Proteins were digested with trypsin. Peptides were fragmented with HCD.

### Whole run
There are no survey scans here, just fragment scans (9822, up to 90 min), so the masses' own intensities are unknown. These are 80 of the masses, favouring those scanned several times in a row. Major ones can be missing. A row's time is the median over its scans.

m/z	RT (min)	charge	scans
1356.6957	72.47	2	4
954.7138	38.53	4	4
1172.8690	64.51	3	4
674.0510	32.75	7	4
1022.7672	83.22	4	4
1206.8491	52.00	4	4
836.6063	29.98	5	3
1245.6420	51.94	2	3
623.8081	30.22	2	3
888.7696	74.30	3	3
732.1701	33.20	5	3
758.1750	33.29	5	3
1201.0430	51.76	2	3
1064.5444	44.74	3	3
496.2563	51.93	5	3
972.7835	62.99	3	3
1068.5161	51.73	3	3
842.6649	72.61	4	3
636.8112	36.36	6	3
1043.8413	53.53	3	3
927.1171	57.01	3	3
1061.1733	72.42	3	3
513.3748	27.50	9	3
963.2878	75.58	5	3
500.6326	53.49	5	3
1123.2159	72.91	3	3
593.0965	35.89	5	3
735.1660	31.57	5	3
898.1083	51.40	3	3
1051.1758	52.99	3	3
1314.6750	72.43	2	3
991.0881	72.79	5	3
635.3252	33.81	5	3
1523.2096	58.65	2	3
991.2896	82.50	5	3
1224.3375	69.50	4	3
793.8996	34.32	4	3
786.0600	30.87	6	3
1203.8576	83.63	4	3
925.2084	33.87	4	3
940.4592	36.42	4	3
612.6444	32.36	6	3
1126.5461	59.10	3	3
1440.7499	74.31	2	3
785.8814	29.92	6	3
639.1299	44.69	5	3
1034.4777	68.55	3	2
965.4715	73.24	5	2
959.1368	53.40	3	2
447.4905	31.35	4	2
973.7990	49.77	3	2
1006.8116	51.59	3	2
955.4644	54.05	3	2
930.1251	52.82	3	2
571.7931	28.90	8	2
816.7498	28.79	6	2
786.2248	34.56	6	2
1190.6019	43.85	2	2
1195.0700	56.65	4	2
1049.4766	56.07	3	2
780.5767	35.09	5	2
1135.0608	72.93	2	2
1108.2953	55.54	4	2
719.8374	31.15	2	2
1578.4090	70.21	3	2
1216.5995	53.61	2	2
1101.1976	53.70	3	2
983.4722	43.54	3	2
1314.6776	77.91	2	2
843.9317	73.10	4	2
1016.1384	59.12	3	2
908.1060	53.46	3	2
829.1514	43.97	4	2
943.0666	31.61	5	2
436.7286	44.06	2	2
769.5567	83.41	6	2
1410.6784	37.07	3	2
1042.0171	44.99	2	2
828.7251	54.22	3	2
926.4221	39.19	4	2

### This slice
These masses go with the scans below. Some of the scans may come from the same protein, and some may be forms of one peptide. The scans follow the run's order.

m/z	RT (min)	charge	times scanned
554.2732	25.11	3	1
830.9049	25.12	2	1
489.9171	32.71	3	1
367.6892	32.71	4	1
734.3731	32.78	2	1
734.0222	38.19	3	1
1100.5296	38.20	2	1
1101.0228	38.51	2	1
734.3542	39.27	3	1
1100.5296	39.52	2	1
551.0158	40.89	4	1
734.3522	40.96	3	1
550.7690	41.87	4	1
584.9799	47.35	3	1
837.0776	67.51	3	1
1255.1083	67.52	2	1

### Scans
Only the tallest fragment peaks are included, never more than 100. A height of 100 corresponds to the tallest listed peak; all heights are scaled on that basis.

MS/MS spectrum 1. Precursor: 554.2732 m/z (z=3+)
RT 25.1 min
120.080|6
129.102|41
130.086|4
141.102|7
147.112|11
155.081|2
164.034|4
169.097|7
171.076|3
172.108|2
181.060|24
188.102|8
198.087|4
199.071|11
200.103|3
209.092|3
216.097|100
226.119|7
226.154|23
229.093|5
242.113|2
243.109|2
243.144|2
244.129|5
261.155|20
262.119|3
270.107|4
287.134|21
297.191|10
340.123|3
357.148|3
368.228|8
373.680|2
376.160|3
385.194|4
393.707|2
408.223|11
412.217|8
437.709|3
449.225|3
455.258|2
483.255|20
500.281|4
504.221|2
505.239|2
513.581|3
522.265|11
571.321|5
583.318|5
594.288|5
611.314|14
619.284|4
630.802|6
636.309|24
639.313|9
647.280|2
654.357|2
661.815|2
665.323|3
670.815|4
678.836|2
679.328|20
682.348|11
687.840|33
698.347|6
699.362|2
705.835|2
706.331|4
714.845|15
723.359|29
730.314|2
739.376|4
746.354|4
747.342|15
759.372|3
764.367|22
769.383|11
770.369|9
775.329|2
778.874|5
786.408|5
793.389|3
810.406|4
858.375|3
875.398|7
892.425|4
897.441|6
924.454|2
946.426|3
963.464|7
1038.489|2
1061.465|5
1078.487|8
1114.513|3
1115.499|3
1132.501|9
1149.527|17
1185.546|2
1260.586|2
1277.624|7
Possible identities:
1) SQAPKADAQQNNFNK (prob. 0.99)
Ion assignments:
147.112	y1
261.155	y2
408.223	y3
522.265	y4
636.309	y5
764.367	y6
892.425	y7
963.464	y8
1078.487	y9
1149.527	y10
1277.624	y11
639.313	y11++
687.840	y12++
723.359	y13++
216.097	b2
287.134	b3
583.318	b6
698.347	b7
769.383	b8
385.194	b8++
897.441	b9
449.225	b9++
129.102	y1-H2O
130.086	y1-NH3
243.144	y2-H2O
244.129	y2-NH3
505.239	y4-NH3
619.284	y5-NH3
747.342	y6-NH3
875.398	y7-NH3
1061.465	y9-NH3
1132.501	y10-NH3
1260.586	y11-NH3
630.802	y11-NH3++
678.836	y12-H2O++
679.328	y12-NH3++
714.845	y13-NH3++
778.874	y14-NH3++
198.087	b2-H2O
199.071	b2-NH3
270.107	b3-NH3
188.102	a2
141.102	int(AP-CO)
169.097	int(AP)
172.108	int(QA-CO)
200.103	int(QA)
226.154	int(PK)
229.093	int(NN)
243.109	int(QN)
262.119	int(NF)
297.191	int(APK)
357.148	int(QNN)
368.228	int(APKA)
376.160	int(NNF)
412.217	int(PKAD)
483.255	int(PKADA)
504.221	int(QNNF)
611.314	int(PKADAQ)
120.080	F immonium

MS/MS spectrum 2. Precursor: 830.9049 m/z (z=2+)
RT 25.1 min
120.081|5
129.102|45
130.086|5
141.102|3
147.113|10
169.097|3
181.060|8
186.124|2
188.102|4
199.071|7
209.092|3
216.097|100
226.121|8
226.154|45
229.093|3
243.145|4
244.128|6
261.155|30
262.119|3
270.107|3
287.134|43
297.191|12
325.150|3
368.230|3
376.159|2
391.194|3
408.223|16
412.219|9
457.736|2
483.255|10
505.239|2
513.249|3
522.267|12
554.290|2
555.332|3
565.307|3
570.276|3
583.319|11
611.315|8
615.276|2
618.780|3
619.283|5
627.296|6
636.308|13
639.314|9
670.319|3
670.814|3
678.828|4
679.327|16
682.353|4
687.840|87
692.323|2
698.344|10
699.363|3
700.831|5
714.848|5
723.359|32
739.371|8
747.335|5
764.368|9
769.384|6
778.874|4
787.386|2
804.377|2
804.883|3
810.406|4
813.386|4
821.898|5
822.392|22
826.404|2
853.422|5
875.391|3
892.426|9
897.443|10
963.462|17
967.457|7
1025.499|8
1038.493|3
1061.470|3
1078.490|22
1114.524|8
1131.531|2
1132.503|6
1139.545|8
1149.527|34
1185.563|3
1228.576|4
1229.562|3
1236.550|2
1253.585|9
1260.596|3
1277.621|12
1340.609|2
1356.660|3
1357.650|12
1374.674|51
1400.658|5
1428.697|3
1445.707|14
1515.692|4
Same neutral mass as scan 1, in a different charge state and at about the same time. Recurring here: that scan's y7, y8, y9, y10, y11, y11++, y12++ and y13++.
Possible identities:
1) SQAPKADAQQNNFNK (prob. 0.99)
Ion assignments:
147.113	y1
261.155	y2
408.223	y3
522.267	y4
636.308	y5
764.368	y6
892.426	y7
963.462	y8
1078.490	y9
1149.527	y10
1277.621	y11
639.314	y11++
1374.674	y12
687.840	y12++
1445.707	y13
723.359	y13++
787.386	y14++
216.097	b2
287.134	b3
583.319	b6
698.344	b7
769.384	b8
897.443	b9
1025.499	b10
513.249	b10++
1139.545	b11
570.276	b11++
1253.585	b12
627.296	b12++
1400.658	b13
700.831	b13++
129.102	y1-H2O
130.086	y1-NH3
243.145	y2-H2O
244.128	y2-NH3
391.194	y3-NH3
505.239	y4-NH3
619.283	y5-NH3
747.335	y6-NH3
1061.470	y9-NH3
1132.503	y10-NH3
1260.596	y11-NH3
1356.660	y12-H2O
1357.650	y12-NH3
679.327	y12-NH3++
1428.697	y13-NH3
714.848	y13-NH3++
778.874	y14-NH3++
199.071	b2-NH3
270.107	b3-NH3
565.307	b6-H2O
1236.550	b12-NH3
618.780	b12-NH3++
692.323	b13-NH3++
188.102	a2
821.898	parent-H2O++
822.392	parent-NH3++
141.102	int(AP-CO)
169.097	int(AP)
226.154	int(PK)
229.093	int(NN)
262.119	int(NF)
297.191	int(APK)
368.230	int(APKA)
376.159	int(NNF)
412.219	int(PKAD)
483.255	int(PKADA)
611.315	int(PKADAQ)
120.081	F immonium

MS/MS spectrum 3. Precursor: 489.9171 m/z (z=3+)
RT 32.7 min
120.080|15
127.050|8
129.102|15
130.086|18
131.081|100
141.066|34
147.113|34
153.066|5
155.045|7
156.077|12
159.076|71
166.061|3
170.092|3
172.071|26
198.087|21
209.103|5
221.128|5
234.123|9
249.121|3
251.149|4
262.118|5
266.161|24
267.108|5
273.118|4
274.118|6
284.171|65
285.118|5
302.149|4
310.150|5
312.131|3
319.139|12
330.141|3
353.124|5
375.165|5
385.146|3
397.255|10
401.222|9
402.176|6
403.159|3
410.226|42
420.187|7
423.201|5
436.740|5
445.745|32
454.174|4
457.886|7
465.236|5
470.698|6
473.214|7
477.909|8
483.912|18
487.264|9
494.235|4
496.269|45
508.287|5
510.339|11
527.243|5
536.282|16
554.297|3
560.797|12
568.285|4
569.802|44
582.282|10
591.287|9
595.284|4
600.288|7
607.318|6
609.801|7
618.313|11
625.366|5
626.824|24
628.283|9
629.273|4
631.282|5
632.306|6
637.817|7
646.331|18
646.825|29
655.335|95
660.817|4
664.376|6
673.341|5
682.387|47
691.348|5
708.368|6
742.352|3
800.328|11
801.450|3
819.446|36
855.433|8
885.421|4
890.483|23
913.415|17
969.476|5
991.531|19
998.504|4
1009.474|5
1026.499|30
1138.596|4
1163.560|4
Possible identities:
1) GTGNFTAHGDIIHK (prob. 0.99)
Ion assignments:
147.113	y1
284.171	y2
397.255	y3
510.339	y4
625.366	y5
682.387	y6
819.446	y7
410.226	y7++
890.483	y8
445.745	y8++
991.531	y9
496.269	y9++
1138.596	y10
569.802	y10++
626.824	y11++
655.335	y12++
159.076	b2
330.141	b4
129.102	y1-H2O
130.086	y1-NH3
266.161	y2-H2O
664.376	y6-H2O
401.222	y7-H2O++
436.740	y8-H2O++
487.264	y9-H2O++
560.797	y10-H2O++
618.313	y11-NH3++
646.331	y12-H2O++
646.825	y12-NH3++
141.066	b2-H2O
198.087	b3-H2O
312.131	b4-H2O
631.282	b7-H2O
470.698	b10-H2O++
527.243	b11-H2O++
131.081	a2
483.912	parent-H2O+++
172.071	int(GN)
209.103	int(AH)
221.128	int(FT-CO)
234.123	int(NF-CO)
249.121	int(FT)
251.149	int(IH)
262.118	int(NF)
273.118	int(TGN)
310.150	int(TAH)
319.139	int(GNF)
420.187	int(TGNF)
423.201	int(HGDI)
120.080	F immonium

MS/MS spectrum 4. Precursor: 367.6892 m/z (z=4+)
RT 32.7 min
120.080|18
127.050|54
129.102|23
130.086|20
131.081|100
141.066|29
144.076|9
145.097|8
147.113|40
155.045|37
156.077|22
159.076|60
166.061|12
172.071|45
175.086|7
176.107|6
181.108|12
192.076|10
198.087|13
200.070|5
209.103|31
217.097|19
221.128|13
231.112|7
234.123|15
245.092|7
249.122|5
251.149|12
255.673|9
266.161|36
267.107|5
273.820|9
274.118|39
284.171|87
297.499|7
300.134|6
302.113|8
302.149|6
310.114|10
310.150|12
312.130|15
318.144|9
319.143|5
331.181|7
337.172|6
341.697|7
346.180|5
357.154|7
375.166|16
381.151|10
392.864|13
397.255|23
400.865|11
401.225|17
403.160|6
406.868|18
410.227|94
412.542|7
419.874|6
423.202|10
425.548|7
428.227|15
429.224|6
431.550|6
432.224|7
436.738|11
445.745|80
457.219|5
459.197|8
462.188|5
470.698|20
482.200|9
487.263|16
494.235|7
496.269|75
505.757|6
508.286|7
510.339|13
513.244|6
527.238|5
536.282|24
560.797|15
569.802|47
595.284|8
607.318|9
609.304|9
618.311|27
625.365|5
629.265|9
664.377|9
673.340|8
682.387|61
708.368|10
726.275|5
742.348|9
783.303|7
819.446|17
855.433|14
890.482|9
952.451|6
Same neutral mass as scan 3, in a different charge state and at about the same time. Shared peaks include scan 3's y5, y6, y7, y7++, y8, y8++, y9++ and y10++.
Possible identities:
1) GTGNFTAHGDIIHK (prob. 0.99)
Ion assignments:
147.113	y1
284.171	y2
397.255	y3
510.339	y4
255.673	y4++
625.365	y5
682.387	y6
341.697	y6++
819.446	y7
410.227	y7++
273.820	y7+++
890.482	y8
445.745	y8++
297.499	y8+++
496.269	y9++
331.181	y9+++
569.802	y10++
159.076	b2
129.102	y1-H2O
130.086	y1-NH3
266.161	y2-H2O
664.377	y6-H2O
401.225	y7-H2O++
436.738	y8-H2O++
487.263	y9-H2O++
560.797	y10-H2O++
618.311	y11-NH3++
141.066	b2-H2O
198.087	b3-H2O
312.130	b4-H2O
459.197	b5-H2O
470.698	b10-H2O++
527.238	b11-H2O++
131.081	a2
144.076	int(GN-CO)
172.071	int(GN)
181.108	int(AH-CO)
209.103	int(AH)
221.128	int(FT-CO)
231.112	int(FT-H2O)
249.122	int(FT)
251.149	int(IH)
310.114	int(HGD)
310.150	int(TAH)
381.151	int(AHGD)
457.219	int(FTAH)
120.080	F immonium

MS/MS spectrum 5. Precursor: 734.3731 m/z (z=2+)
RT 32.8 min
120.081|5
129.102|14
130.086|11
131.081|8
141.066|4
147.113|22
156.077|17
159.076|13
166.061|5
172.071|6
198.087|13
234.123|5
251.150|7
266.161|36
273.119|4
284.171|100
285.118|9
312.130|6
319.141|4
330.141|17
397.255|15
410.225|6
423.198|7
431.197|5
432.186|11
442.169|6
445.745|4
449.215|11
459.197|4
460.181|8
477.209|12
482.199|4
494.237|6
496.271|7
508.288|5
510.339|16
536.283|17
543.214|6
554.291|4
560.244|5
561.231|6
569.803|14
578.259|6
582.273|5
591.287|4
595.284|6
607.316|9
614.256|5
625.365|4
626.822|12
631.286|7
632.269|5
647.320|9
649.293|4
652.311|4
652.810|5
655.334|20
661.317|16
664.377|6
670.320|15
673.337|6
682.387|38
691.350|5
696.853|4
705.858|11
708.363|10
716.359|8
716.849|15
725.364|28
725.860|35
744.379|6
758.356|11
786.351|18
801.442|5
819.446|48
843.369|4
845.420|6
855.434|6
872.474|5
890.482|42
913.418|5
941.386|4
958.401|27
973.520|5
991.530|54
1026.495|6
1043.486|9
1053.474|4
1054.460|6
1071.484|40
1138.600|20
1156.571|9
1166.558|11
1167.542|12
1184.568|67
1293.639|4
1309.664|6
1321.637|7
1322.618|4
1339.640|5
The same neutral mass as scan 3, at another charge and at about the same time. The peaks in common include that scan's y8, y8++, y9, y9++, y10, y10++, y11++ and y12++.
Possible identities:
1) GTGNFTAHGDIIHK (prob. 0.99)
Ion assignments:
147.113	y1
284.171	y2
397.255	y3
510.339	y4
625.365	y5
682.387	y6
819.446	y7
410.225	y7++
890.482	y8
445.745	y8++
991.530	y9
496.271	y9++
1138.600	y10
569.803	y10++
626.822	y11++
1309.664	y12
655.334	y12++
705.858	y13++
159.076	b2
330.141	b4
477.209	b5
578.259	b6
649.293	b7
786.351	b8
843.369	b9
958.401	b10
1071.484	b11
1184.568	b12
1321.637	b13
661.317	b13++
129.102	y1-H2O
130.086	y1-NH3
266.161	y2-H2O
664.377	y6-H2O
801.442	y7-H2O
872.474	y8-H2O
973.520	y9-H2O
696.853	y13-H2O++
141.066	b2-H2O
198.087	b3-H2O
312.130	b4-H2O
459.197	b5-H2O
460.181	b5-NH3
560.244	b6-H2O
561.231	b6-NH3
631.286	b7-H2O
632.269	b7-NH3
1053.474	b11-H2O
1054.460	b11-NH3
1166.558	b12-H2O
1167.542	b12-NH3
652.311	b13-H2O++
652.810	b13-NH3++
131.081	a2
449.215	a5
758.356	a8
1043.486	a11
1156.571	a12
1293.639	a13
725.364	parent-H2O++
725.860	parent-NH3++
172.071	int(GN)
251.150	int(IH)
273.119	int(TGN)
319.141	int(GNF)
423.198	int(HGDI)
120.081	F immonium

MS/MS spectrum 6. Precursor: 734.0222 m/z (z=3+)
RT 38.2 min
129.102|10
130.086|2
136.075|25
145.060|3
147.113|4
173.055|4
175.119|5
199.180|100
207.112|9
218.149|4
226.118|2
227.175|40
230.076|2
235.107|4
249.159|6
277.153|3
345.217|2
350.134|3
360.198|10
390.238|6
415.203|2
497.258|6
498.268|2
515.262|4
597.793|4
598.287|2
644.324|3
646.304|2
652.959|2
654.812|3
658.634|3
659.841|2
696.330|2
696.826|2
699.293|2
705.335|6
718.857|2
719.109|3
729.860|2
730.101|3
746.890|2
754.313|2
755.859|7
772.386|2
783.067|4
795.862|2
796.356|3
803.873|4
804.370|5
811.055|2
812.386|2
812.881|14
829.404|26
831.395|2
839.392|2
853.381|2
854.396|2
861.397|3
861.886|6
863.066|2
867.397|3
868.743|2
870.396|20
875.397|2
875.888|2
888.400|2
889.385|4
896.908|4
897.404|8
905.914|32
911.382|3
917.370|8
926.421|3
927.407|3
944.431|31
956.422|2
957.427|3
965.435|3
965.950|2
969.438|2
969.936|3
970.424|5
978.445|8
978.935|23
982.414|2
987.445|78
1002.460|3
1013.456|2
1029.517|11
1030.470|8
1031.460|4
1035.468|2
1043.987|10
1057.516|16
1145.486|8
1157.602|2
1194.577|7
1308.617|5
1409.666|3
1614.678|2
Possible identities:
1) IIYADNTTNHLDGQFHGQR (prob. 0.99)
Ion assignments:
175.119	y1
360.198	y3
497.258	y4
644.324	y5
772.386	y6
829.404	y7
415.203	y7++
944.431	y8
1057.516	y9
1194.577	y10
597.793	y10++
1308.617	y11
654.812	y11++
1409.666	y12
705.335	y12++
755.859	y13++
812.881	y14++
870.396	y15++
905.914	y16++
987.445	y17++
658.634	y17+++
1043.987	y18++
227.175	b2
390.238	b3
812.386	y7-NH3
926.421	y8-H2O
927.407	y8-NH3
646.304	y11-NH3++
696.330	y12-H2O++
696.826	y12-NH3++
803.873	y14-H2O++
804.370	y14-NH3++
861.397	y15-H2O++
861.886	y15-NH3++
896.908	y16-H2O++
897.404	y16-NH3++
978.445	y17-H2O++
978.935	y17-NH3++
1035.468	y18-NH3++
199.180	a2
145.060	int(DG-CO)
173.055	int(DG)
207.112	int(YA-CO)
230.076	int(DN)
235.107	int(YA)
249.159	int(IY-CO)
277.153	int(IY)
350.134	int(YAD)
136.075	Y immonium

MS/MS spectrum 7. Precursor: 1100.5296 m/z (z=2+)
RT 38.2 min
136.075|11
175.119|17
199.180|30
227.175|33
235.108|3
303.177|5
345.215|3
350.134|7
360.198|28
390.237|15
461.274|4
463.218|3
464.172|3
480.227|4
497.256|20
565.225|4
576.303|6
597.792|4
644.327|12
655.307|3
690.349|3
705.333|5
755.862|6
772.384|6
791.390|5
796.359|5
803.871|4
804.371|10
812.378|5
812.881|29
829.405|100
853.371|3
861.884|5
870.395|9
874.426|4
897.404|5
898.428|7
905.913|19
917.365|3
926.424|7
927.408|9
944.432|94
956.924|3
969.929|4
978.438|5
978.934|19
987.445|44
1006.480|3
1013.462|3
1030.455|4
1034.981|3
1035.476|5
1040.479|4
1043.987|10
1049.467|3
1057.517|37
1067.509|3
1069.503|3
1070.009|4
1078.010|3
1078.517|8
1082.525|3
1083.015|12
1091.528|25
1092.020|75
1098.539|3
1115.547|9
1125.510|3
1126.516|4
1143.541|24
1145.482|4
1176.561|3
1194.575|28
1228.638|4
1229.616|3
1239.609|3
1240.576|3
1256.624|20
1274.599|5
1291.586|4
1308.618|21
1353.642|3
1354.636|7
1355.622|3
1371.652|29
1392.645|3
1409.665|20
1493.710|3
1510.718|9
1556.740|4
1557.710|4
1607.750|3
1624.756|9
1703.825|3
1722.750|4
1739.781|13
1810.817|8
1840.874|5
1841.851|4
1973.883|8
The same neutral mass as scan 6, at another charge and at about the same time. The peaks in common include that scan's y12, y12++, y13++, y14++, y15++, y16++, y17++ and y18++.
Possible identities:
1) IIYADNTTNHLDGQFHGQR (prob. 0.99)
Ion assignments:
175.119	y1
303.177	y2
360.198	y3
497.256	y4
644.327	y5
772.384	y6
829.405	y7
944.432	y8
1057.517	y9
1194.575	y10
597.792	y10++
1308.618	y11
1409.665	y12
705.333	y12++
1510.718	y13
755.862	y13++
1624.756	y14
812.881	y14++
1739.781	y15
870.395	y15++
1810.817	y16
905.913	y16++
1973.883	y17
987.445	y17++
1043.987	y18++
227.175	b2
390.237	b3
461.274	b4
576.303	b5
690.349	b6
791.390	b7
1006.480	b9
1143.541	b10
1256.624	b11
1371.652	b12
1556.740	b14
1840.874	b16
480.227	y4-NH3
812.378	y7-NH3
926.424	y8-H2O
927.408	y8-NH3
1176.561	y10-H2O
1291.586	y11-NH3
1392.645	y12-NH3
803.871	y14-H2O++
804.371	y14-NH3++
1722.750	y15-NH3
861.884	y15-NH3++
897.404	y16-NH3++
978.438	y17-H2O++
978.934	y17-NH3++
1034.981	y18-H2O++
1035.476	y18-NH3++
874.426	b8-H2O
1126.516	b10-NH3
1239.609	b11-NH3
1353.642	b12-H2O
1354.636	b12-NH3
199.180	a2
1115.547	a10
1228.638	a11
1091.528	parent-H2O++
1092.020	parent-NH3++
235.108	int(YA)
350.134	int(YAD)
463.218	int(IYAD)
136.075	Y immonium

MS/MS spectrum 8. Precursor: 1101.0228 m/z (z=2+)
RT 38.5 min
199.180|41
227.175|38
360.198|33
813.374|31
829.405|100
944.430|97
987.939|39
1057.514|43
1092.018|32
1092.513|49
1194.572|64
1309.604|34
Against scan 6, this peptide measures about 0.99 Da heavier. Shared peaks include that scan's b2, y3, y7, y8, y9 and y10. Shifted by that mass, divided by the ion's charge: that scan's y11 to 1309.604, y14++ to 813.374, y17++ to 987.939.
Possible identities:
1) IIYADNTTN[Deamidated]HLDGQFHGQR (prob. 0.85)
2) IIYADN[Deamidated]TTNHLDGQFHGQR (prob. 0.05)
The doubt is over which residue is modified.
Ion assignments (first sequence):
360.198	y3
829.405	y7
944.430	y8
1057.514	y9
1194.572	y10
1309.604	y11
813.374	y14++
987.939	y17++
227.175	b2
199.180	a2
1092.018	parent-H2O++
1092.513	parent-NH3++

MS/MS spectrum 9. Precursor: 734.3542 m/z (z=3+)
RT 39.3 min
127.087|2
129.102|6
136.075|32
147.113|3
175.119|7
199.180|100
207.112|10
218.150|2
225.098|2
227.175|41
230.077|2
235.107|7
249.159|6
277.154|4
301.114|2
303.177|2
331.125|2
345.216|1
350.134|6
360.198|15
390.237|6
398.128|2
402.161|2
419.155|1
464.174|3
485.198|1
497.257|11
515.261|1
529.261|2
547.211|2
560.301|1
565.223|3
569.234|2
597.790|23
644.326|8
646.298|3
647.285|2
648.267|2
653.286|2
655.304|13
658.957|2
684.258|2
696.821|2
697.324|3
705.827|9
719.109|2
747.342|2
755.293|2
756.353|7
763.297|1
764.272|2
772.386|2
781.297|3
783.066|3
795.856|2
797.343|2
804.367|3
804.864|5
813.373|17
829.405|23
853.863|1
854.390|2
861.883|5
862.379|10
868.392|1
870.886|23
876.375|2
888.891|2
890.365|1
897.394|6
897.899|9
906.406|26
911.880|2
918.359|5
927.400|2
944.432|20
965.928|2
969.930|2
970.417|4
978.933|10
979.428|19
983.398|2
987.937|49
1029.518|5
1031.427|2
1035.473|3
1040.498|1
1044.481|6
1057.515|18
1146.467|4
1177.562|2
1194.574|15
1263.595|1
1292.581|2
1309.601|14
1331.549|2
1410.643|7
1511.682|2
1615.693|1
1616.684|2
The same neutral mass as scan 8, at another charge. The peaks in common include scan 8's y3, y7, y8, y9, y10, y11, y14++ and y17++.
Possible identities:
1) IIYADNTTN[Deamidated]HLDGQFHGQR (prob. 0.99)
Ion assignments:
175.119	y1
303.177	y2
360.198	y3
497.257	y4
644.326	y5
772.386	y6
829.405	y7
944.432	y8
1057.515	y9
529.261	y9++
1194.574	y10
597.790	y10++
1309.601	y11
655.304	y11++
1410.643	y12
705.827	y12++
756.353	y13++
813.373	y14++
870.886	y15++
906.406	y16++
987.937	y17++
658.957	y17+++
1044.481	y18++
227.175	b2
390.237	b3
927.400	y8-NH3
1040.498	y9-NH3
1292.581	y11-NH3
646.298	y11-H2O++
696.821	y12-H2O++
747.342	y13-H2O++
804.367	y14-H2O++
804.864	y14-NH3++
861.883	y15-H2O++
862.379	y15-NH3++
897.394	y16-H2O++
897.899	y16-NH3++
978.933	y17-H2O++
979.428	y17-NH3++
1035.473	y18-H2O++
199.180	a2
207.112	int(YA-CO)
230.077	int(DN)
235.107	int(YA)
249.159	int(IY-CO)
277.154	int(IY)
301.114	int(ADN)
331.125	int(DNT)
350.134	int(YAD)
402.161	int(ADNT)
464.174	int(YADN)
136.075	Y immonium
697.324	y12-H2O++ isotope

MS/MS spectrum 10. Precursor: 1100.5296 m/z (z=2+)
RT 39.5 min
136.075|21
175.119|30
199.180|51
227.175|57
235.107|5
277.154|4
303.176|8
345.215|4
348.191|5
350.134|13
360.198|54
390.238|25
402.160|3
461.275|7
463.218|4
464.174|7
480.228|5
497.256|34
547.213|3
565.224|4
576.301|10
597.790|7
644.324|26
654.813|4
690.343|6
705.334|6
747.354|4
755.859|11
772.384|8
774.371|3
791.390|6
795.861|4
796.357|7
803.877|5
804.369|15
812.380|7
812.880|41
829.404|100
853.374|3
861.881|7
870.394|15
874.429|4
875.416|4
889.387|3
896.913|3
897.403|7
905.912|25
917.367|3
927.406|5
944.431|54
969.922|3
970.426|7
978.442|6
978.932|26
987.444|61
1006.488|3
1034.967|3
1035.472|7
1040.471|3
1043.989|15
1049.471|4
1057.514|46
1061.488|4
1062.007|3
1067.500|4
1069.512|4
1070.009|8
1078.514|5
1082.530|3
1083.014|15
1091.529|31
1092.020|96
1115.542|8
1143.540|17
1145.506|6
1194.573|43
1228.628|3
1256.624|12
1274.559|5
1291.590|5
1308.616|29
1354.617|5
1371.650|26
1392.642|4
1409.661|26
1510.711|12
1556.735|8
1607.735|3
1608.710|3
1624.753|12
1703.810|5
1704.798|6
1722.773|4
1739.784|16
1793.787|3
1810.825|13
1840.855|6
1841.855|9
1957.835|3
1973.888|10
The same precursor as scan 7. The peaks in common include scan 7's y14++, y15, y15++, y16, y16++, y17, y17++ and y18++.
Possible identities:
1) IIYADNTTNHLDGQFHGQR (prob. 0.99)
Ion assignments:
175.119	y1
303.176	y2
360.198	y3
497.256	y4
644.324	y5
772.384	y6
829.404	y7
944.431	y8
1057.514	y9
1194.573	y10
597.790	y10++
1308.616	y11
654.813	y11++
1409.661	y12
705.334	y12++
1510.711	y13
755.859	y13++
1624.753	y14
812.880	y14++
1739.784	y15
870.394	y15++
1810.825	y16
905.912	y16++
1973.888	y17
987.444	y17++
1043.989	y18++
227.175	b2
390.238	b3
461.275	b4
576.301	b5
690.343	b6
791.390	b7
1006.488	b9
1143.540	b10
1256.624	b11
1371.650	b12
1556.735	b14
1703.810	b15
1840.855	b16
480.228	y4-NH3
812.380	y7-NH3
927.406	y8-NH3
1291.590	y11-NH3
1392.642	y12-NH3
1607.735	y14-NH3
803.877	y14-H2O++
804.369	y14-NH3++
861.881	y15-NH3++
1793.787	y16-NH3
896.913	y16-H2O++
897.403	y16-NH3++
978.442	y17-H2O++
978.932	y17-NH3++
1035.472	y18-NH3++
774.371	b7-NH3
874.429	b8-H2O
875.416	b8-NH3
1354.617	b12-NH3
199.180	a2
1115.542	a10
1228.628	a11
1091.529	parent-H2O++
1092.020	parent-NH3++
235.107	int(YA)
277.154	int(IY)
348.191	int(IYA)
350.134	int(YAD)
402.160	int(ADNT)
463.218	int(IYAD)
464.174	int(YADN)
136.075	Y immonium
1841.855	b16 isotope

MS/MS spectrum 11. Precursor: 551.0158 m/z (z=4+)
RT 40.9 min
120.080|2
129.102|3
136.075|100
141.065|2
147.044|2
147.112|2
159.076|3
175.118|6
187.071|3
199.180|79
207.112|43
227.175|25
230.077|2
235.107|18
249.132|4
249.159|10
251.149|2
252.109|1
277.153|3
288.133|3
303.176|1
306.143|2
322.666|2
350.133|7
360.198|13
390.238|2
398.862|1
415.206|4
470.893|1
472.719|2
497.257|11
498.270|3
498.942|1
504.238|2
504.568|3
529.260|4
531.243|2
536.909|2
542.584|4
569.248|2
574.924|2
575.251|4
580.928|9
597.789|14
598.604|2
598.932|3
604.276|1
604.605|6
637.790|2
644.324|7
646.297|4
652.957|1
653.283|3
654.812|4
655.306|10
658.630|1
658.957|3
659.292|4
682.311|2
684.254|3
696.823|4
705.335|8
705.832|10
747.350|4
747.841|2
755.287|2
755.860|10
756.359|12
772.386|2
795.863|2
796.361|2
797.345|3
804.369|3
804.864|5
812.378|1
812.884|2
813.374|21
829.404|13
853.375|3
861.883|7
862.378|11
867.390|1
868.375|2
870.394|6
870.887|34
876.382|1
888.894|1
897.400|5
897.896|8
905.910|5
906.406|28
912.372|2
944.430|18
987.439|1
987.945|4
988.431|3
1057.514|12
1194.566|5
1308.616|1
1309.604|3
The same neutral mass as scan 8, at another charge, but 2 min later. A modification may sit on another residue here, which would move the fragments between the two sites. Shared peaks include that scan's b2, y3, y7, y8, y9, y10, y14++ and y17++.
Possible identities:
1) IIYADN[Deamidated]TTNHLDGQFHGQR (prob. 0.80)
2) IIYADNTTN[Deamidated]HLDGQFHGQR (prob. 0.15)
The doubt is over which residue is modified.
Ion assignments (first sequence):
175.118	y1
303.176	y2
360.198	y3
497.257	y4
249.132	y4++
644.324	y5
322.666	y5++
772.386	y6
829.404	y7
415.206	y7++
944.430	y8
472.719	y8++
1057.514	y9
529.260	y9++
1194.566	y10
597.789	y10++
398.862	y10+++
1308.616	y11
654.812	y11++
705.335	y12++
755.860	y13++
504.238	y13+++
813.374	y14++
542.584	y14+++
870.887	y15++
580.928	y15+++
906.406	y16++
604.605	y16+++
987.945	y17++
658.957	y17+++
227.175	b2
390.238	b3
812.378	y7-NH3
646.297	y11-NH3++
696.823	y12-NH3++
747.350	y13-NH3++
804.369	y14-H2O++
804.864	y14-NH3++
861.883	y15-H2O++
862.378	y15-NH3++
897.400	y16-H2O++
897.896	y16-NH3++
199.180	a2
159.076	int(AD-CO)
187.071	int(AD)
207.112	int(YA-CO)
235.107	int(YA)
249.159	int(IY-CO)
251.149	int(HL)
252.109	int(NH)
277.153	int(IY)
350.133	int(YAD)
120.080	F immonium
136.075	Y immonium
504.568	y13+++ isotope
659.292	y17+++ isotope
705.832	y12++ isotope
756.359	y13++ isotope

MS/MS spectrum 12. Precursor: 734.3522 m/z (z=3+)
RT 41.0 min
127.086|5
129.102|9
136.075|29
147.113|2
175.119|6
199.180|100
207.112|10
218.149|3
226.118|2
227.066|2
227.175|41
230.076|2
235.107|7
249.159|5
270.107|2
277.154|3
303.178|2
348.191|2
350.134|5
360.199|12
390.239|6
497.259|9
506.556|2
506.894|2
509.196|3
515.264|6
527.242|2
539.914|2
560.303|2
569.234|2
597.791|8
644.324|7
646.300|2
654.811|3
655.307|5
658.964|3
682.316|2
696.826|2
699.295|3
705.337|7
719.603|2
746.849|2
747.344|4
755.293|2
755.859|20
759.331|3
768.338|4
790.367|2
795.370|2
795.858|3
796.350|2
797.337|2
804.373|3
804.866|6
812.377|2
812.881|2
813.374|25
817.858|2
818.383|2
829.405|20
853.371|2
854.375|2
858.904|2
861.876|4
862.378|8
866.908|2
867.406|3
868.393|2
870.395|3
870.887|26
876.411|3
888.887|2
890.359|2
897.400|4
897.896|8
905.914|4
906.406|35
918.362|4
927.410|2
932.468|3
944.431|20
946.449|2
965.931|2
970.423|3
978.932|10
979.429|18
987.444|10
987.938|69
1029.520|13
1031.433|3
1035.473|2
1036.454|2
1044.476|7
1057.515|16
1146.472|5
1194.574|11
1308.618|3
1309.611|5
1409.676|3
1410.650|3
Same neutral mass as scan 8, at another charge, but 2 min later. A modification may sit on another residue here, which would move the fragments between the two sites. Shared peaks include that scan's b2, y3, y7, y8, y9, y10, y14++ and y17++.
Possible identities:
1) IIYADN[Deamidated]TTNHLDGQFHGQR (prob. 0.98)
Ion assignments:
175.119	y1
303.178	y2
360.199	y3
497.259	y4
644.324	y5
829.405	y7
944.431	y8
1057.515	y9
1194.574	y10
597.791	y10++
1308.618	y11
654.811	y11++
1409.676	y12
705.337	y12++
755.859	y13++
813.374	y14++
870.887	y15++
906.406	y16++
987.938	y17++
658.964	y17+++
1044.476	y18++
227.175	b2
390.239	b3
812.377	y7-NH3
927.410	y8-NH3
646.300	y11-NH3++
696.826	y12-NH3++
746.849	y13-H2O++
747.344	y13-NH3++
804.373	y14-H2O++
804.866	y14-NH3++
861.876	y15-H2O++
862.378	y15-NH3++
897.400	y16-H2O++
897.896	y16-NH3++
978.932	y17-H2O++
979.429	y17-NH3++
1035.473	y18-H2O++
199.180	a2
207.112	int(YA-CO)
235.107	int(YA)
249.159	int(IY-CO)
277.154	int(IY)
348.191	int(IYA)
350.134	int(YAD)
136.075	Y immonium

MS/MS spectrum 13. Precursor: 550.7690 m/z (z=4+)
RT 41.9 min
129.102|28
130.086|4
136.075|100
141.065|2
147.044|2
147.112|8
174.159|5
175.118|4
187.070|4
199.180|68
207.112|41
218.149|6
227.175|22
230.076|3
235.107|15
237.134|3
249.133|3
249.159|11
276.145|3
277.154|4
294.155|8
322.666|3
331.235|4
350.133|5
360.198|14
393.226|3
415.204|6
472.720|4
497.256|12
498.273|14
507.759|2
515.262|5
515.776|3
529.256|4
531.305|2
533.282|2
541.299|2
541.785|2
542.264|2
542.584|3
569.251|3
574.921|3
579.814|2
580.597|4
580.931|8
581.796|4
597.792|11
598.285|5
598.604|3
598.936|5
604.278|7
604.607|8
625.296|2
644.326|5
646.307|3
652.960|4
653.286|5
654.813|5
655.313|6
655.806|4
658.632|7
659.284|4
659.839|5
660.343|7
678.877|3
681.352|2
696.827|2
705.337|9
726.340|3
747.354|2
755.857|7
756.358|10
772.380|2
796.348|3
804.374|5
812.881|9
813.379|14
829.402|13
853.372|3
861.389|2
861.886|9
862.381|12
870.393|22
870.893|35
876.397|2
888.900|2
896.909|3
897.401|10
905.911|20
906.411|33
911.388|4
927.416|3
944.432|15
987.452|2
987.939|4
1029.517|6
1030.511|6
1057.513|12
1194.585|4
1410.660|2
The same neutral mass as scan 6, at another charge, but 4 min later. Shared peaks include that scan's y11++, y12++, y13++, y14++, y15++, y16++, y17++ and y17+++.
Possible identities:
1) IIYADNTTNHLDGQFHGQR (prob. 0.99)
Ion assignments:
175.118	y1
360.198	y3
497.256	y4
249.133	y4++
644.326	y5
322.666	y5++
772.380	y6
829.402	y7
415.204	y7++
944.432	y8
472.720	y8++
1057.513	y9
529.256	y9++
1194.585	y10
597.792	y10++
654.813	y11++
705.337	y12++
755.857	y13++
812.881	y14++
870.393	y15++
580.597	y15+++
905.911	y16++
604.278	y16+++
987.452	y17++
658.632	y17+++
227.175	b2
696.827	y12-NH3++
747.354	y13-NH3++
804.374	y14-NH3++
861.389	y15-H2O++
861.886	y15-NH3++
896.909	y16-H2O++
897.401	y16-NH3++
1410.660	b13-H2O
199.180	a2
187.070	int(AD)
207.112	int(YA-CO)
230.076	int(DN)
235.107	int(YA)
249.159	int(IY-CO)
277.154	int(IY)
350.133	int(YAD)
136.075	Y immonium
604.607	y16+++ isotope
655.313	y11++ isotope
756.358	y13++ isotope
813.379	y14++ isotope
862.381	y15-NH3++ isotope
870.893	y15++ isotope
906.411	y16++ isotope

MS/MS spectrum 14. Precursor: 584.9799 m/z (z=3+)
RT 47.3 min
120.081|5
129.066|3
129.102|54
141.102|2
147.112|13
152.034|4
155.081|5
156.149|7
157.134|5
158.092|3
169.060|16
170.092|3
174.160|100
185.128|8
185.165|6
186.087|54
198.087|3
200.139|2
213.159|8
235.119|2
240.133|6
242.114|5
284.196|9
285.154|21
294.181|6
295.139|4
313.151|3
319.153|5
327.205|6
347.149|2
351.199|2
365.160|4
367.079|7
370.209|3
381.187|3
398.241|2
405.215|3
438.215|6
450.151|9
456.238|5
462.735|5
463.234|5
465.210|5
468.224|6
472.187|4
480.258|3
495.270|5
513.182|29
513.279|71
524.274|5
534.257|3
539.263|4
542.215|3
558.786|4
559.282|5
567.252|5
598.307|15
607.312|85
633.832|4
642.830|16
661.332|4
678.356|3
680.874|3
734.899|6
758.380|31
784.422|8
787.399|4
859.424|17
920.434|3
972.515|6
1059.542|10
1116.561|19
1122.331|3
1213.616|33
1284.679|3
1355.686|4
Possible identities:
1) GQVLAAPGSITPHTEFK (prob. 0.99)
Ion assignments:
147.112	y1
294.181	y2
524.274	y4
661.332	y5
758.380	y6
859.424	y7
972.515	y8
1059.542	y9
1116.561	y10
558.786	y10++
1213.616	y11
607.312	y11++
1284.679	y12
642.830	y12++
1355.686	y13
678.356	y13++
734.899	y14++
784.422	y15++
186.087	b2
285.154	b3
398.241	b4
129.102	y1-H2O
405.215	y3-H2O
598.307	y11-H2O++
633.832	y12-H2O++
169.060	b2-NH3
158.092	a2
155.081	int(PG)
157.134	int(LA-CO)
185.128	int(LA)
185.165	int(VL-CO)
213.159	int(VL)
235.119	int(PH)
240.133	int(AAP)
242.114	int(PGS)
284.196	int(VLA)
313.151	int(APGS)
465.210	int(PHTE)
120.081	F immonium

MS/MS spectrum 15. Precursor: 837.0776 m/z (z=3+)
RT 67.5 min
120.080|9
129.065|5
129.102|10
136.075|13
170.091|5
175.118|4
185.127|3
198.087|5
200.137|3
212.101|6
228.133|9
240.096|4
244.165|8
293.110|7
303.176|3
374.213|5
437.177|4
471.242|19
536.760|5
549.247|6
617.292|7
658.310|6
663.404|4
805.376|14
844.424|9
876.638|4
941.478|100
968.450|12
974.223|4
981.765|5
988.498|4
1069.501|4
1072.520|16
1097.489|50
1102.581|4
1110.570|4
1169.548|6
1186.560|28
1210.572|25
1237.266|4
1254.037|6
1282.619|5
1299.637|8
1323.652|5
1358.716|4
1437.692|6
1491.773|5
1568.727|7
Possible identities:
1) KDQQSAFYEILNMPNLNEAQR (prob. 0.99)
Ion assignments:
175.118	y1
303.176	y2
374.213	y3
617.292	y5
844.424	y7
941.478	y8
471.242	y8++
1072.520	y9
536.760	y9++
1186.560	y10
1299.637	y11
1069.501	y18++
658.310	b6
805.376	b7
968.450	b8
1097.489	b9
549.247	b9++
1210.572	b10
1323.652	b11
1437.692	b12
1568.727	b13
1169.548	y10-NH3
1282.619	y11-NH3
200.137	int(LN-CO)
212.101	int(PN)
228.133	int(LN)
293.110	int(YE)
120.080	F immonium
136.075	Y immonium

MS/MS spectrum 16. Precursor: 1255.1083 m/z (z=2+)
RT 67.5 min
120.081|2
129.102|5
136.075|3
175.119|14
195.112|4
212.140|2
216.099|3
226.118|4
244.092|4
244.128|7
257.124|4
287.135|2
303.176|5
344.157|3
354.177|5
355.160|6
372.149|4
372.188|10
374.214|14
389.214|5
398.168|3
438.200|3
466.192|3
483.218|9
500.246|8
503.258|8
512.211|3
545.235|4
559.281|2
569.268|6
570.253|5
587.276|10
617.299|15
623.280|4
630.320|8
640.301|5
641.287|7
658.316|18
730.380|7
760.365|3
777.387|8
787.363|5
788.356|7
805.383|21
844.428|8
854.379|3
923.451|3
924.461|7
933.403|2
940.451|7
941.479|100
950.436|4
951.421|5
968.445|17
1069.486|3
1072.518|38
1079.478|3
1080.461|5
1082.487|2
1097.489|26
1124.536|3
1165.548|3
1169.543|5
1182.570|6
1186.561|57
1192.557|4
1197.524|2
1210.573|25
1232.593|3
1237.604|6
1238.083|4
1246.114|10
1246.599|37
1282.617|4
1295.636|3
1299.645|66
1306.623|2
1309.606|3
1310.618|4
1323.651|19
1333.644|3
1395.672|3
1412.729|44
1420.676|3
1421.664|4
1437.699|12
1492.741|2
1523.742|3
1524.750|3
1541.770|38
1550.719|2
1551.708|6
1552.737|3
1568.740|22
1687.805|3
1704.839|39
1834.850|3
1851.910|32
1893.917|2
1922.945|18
Same neutral mass as scan 15, at another charge and at about the same time. Recurring here: scan 15's y2, y3, y5, y7, y8, y9, y10 and y11.
Possible identities:
1) KDQQSAFYEILNMPNLNEAQR (prob. 0.99)
Ion assignments:
175.119	y1
303.176	y2
374.214	y3
503.258	y4
617.299	y5
730.380	y6
844.428	y7
941.479	y8
1072.518	y9
1186.561	y10
1299.645	y11
1412.729	y12
1541.770	y13
1704.839	y14
1851.910	y15
1922.945	y16
244.128	b2
372.188	b3
500.246	b4
587.276	b5
658.316	b6
805.383	b7
968.445	b8
1097.489	b9
1210.573	b10
1323.651	b11
1437.699	b12
1568.740	b13
1169.543	y10-NH3
1282.617	y11-NH3
1524.750	y13-NH3
1687.805	y14-NH3
1124.536	y19-H2O++
226.118	b2-H2O
354.177	b3-H2O
355.160	b3-NH3
483.218	b4-NH3
569.268	b5-H2O
570.253	b5-NH3
640.301	b6-H2O
641.287	b6-NH3
788.356	b7-NH3
950.436	b8-H2O
951.421	b8-NH3
1079.478	b9-H2O
1080.461	b9-NH3
1192.557	b10-H2O
1306.623	b11-NH3
1420.676	b12-NH3
1550.719	b13-H2O
1551.708	b13-NH3
559.281	a5
630.320	a6
777.387	a7
940.451	a8
1069.486	a9
1182.570	a10
1246.114	parent-H2O++
1246.599	parent-NH3++
216.099	int(QS)
244.092	int(DQ)
257.124	int(QQ)
287.135	int(QSA)
344.157	int(QQS)
372.149	int(DQQ)
120.081	F immonium
136.075	Y immonium

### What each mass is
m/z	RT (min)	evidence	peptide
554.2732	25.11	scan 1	SQAPKADAQQNNFNK
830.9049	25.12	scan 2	SQAPKADAQQNNFNK
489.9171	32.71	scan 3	GTGNFTAHGDIIHK
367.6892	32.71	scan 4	GTGNFTAHGDIIHK
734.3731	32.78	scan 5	GTGNFTAHGDIIHK
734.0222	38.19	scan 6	IIYADNTTNHLDGQFHGQR
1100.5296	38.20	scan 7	IIYADNTTNHLDGQFHGQR
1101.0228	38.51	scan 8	IIYADNTTN[Deamidated]HLDGQFHGQR (site uncertain)
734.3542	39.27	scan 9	IIYADNTTN[Deamidated]HLDGQFHGQR
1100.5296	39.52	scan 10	IIYADNTTNHLDGQFHGQR
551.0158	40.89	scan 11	IIYADN[Deamidated]TTNHLDGQFHGQR (site uncertain)
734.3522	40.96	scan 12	IIYADN[Deamidated]TTNHLDGQFHGQR
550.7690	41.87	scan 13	IIYADNTTNHLDGQFHGQR
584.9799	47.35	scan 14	GQVLAAPGSITPHTEFK
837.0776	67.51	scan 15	KDQQSAFYEILNMPNLNEAQR
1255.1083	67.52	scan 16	KDQQSAFYEILNMPNLNEAQR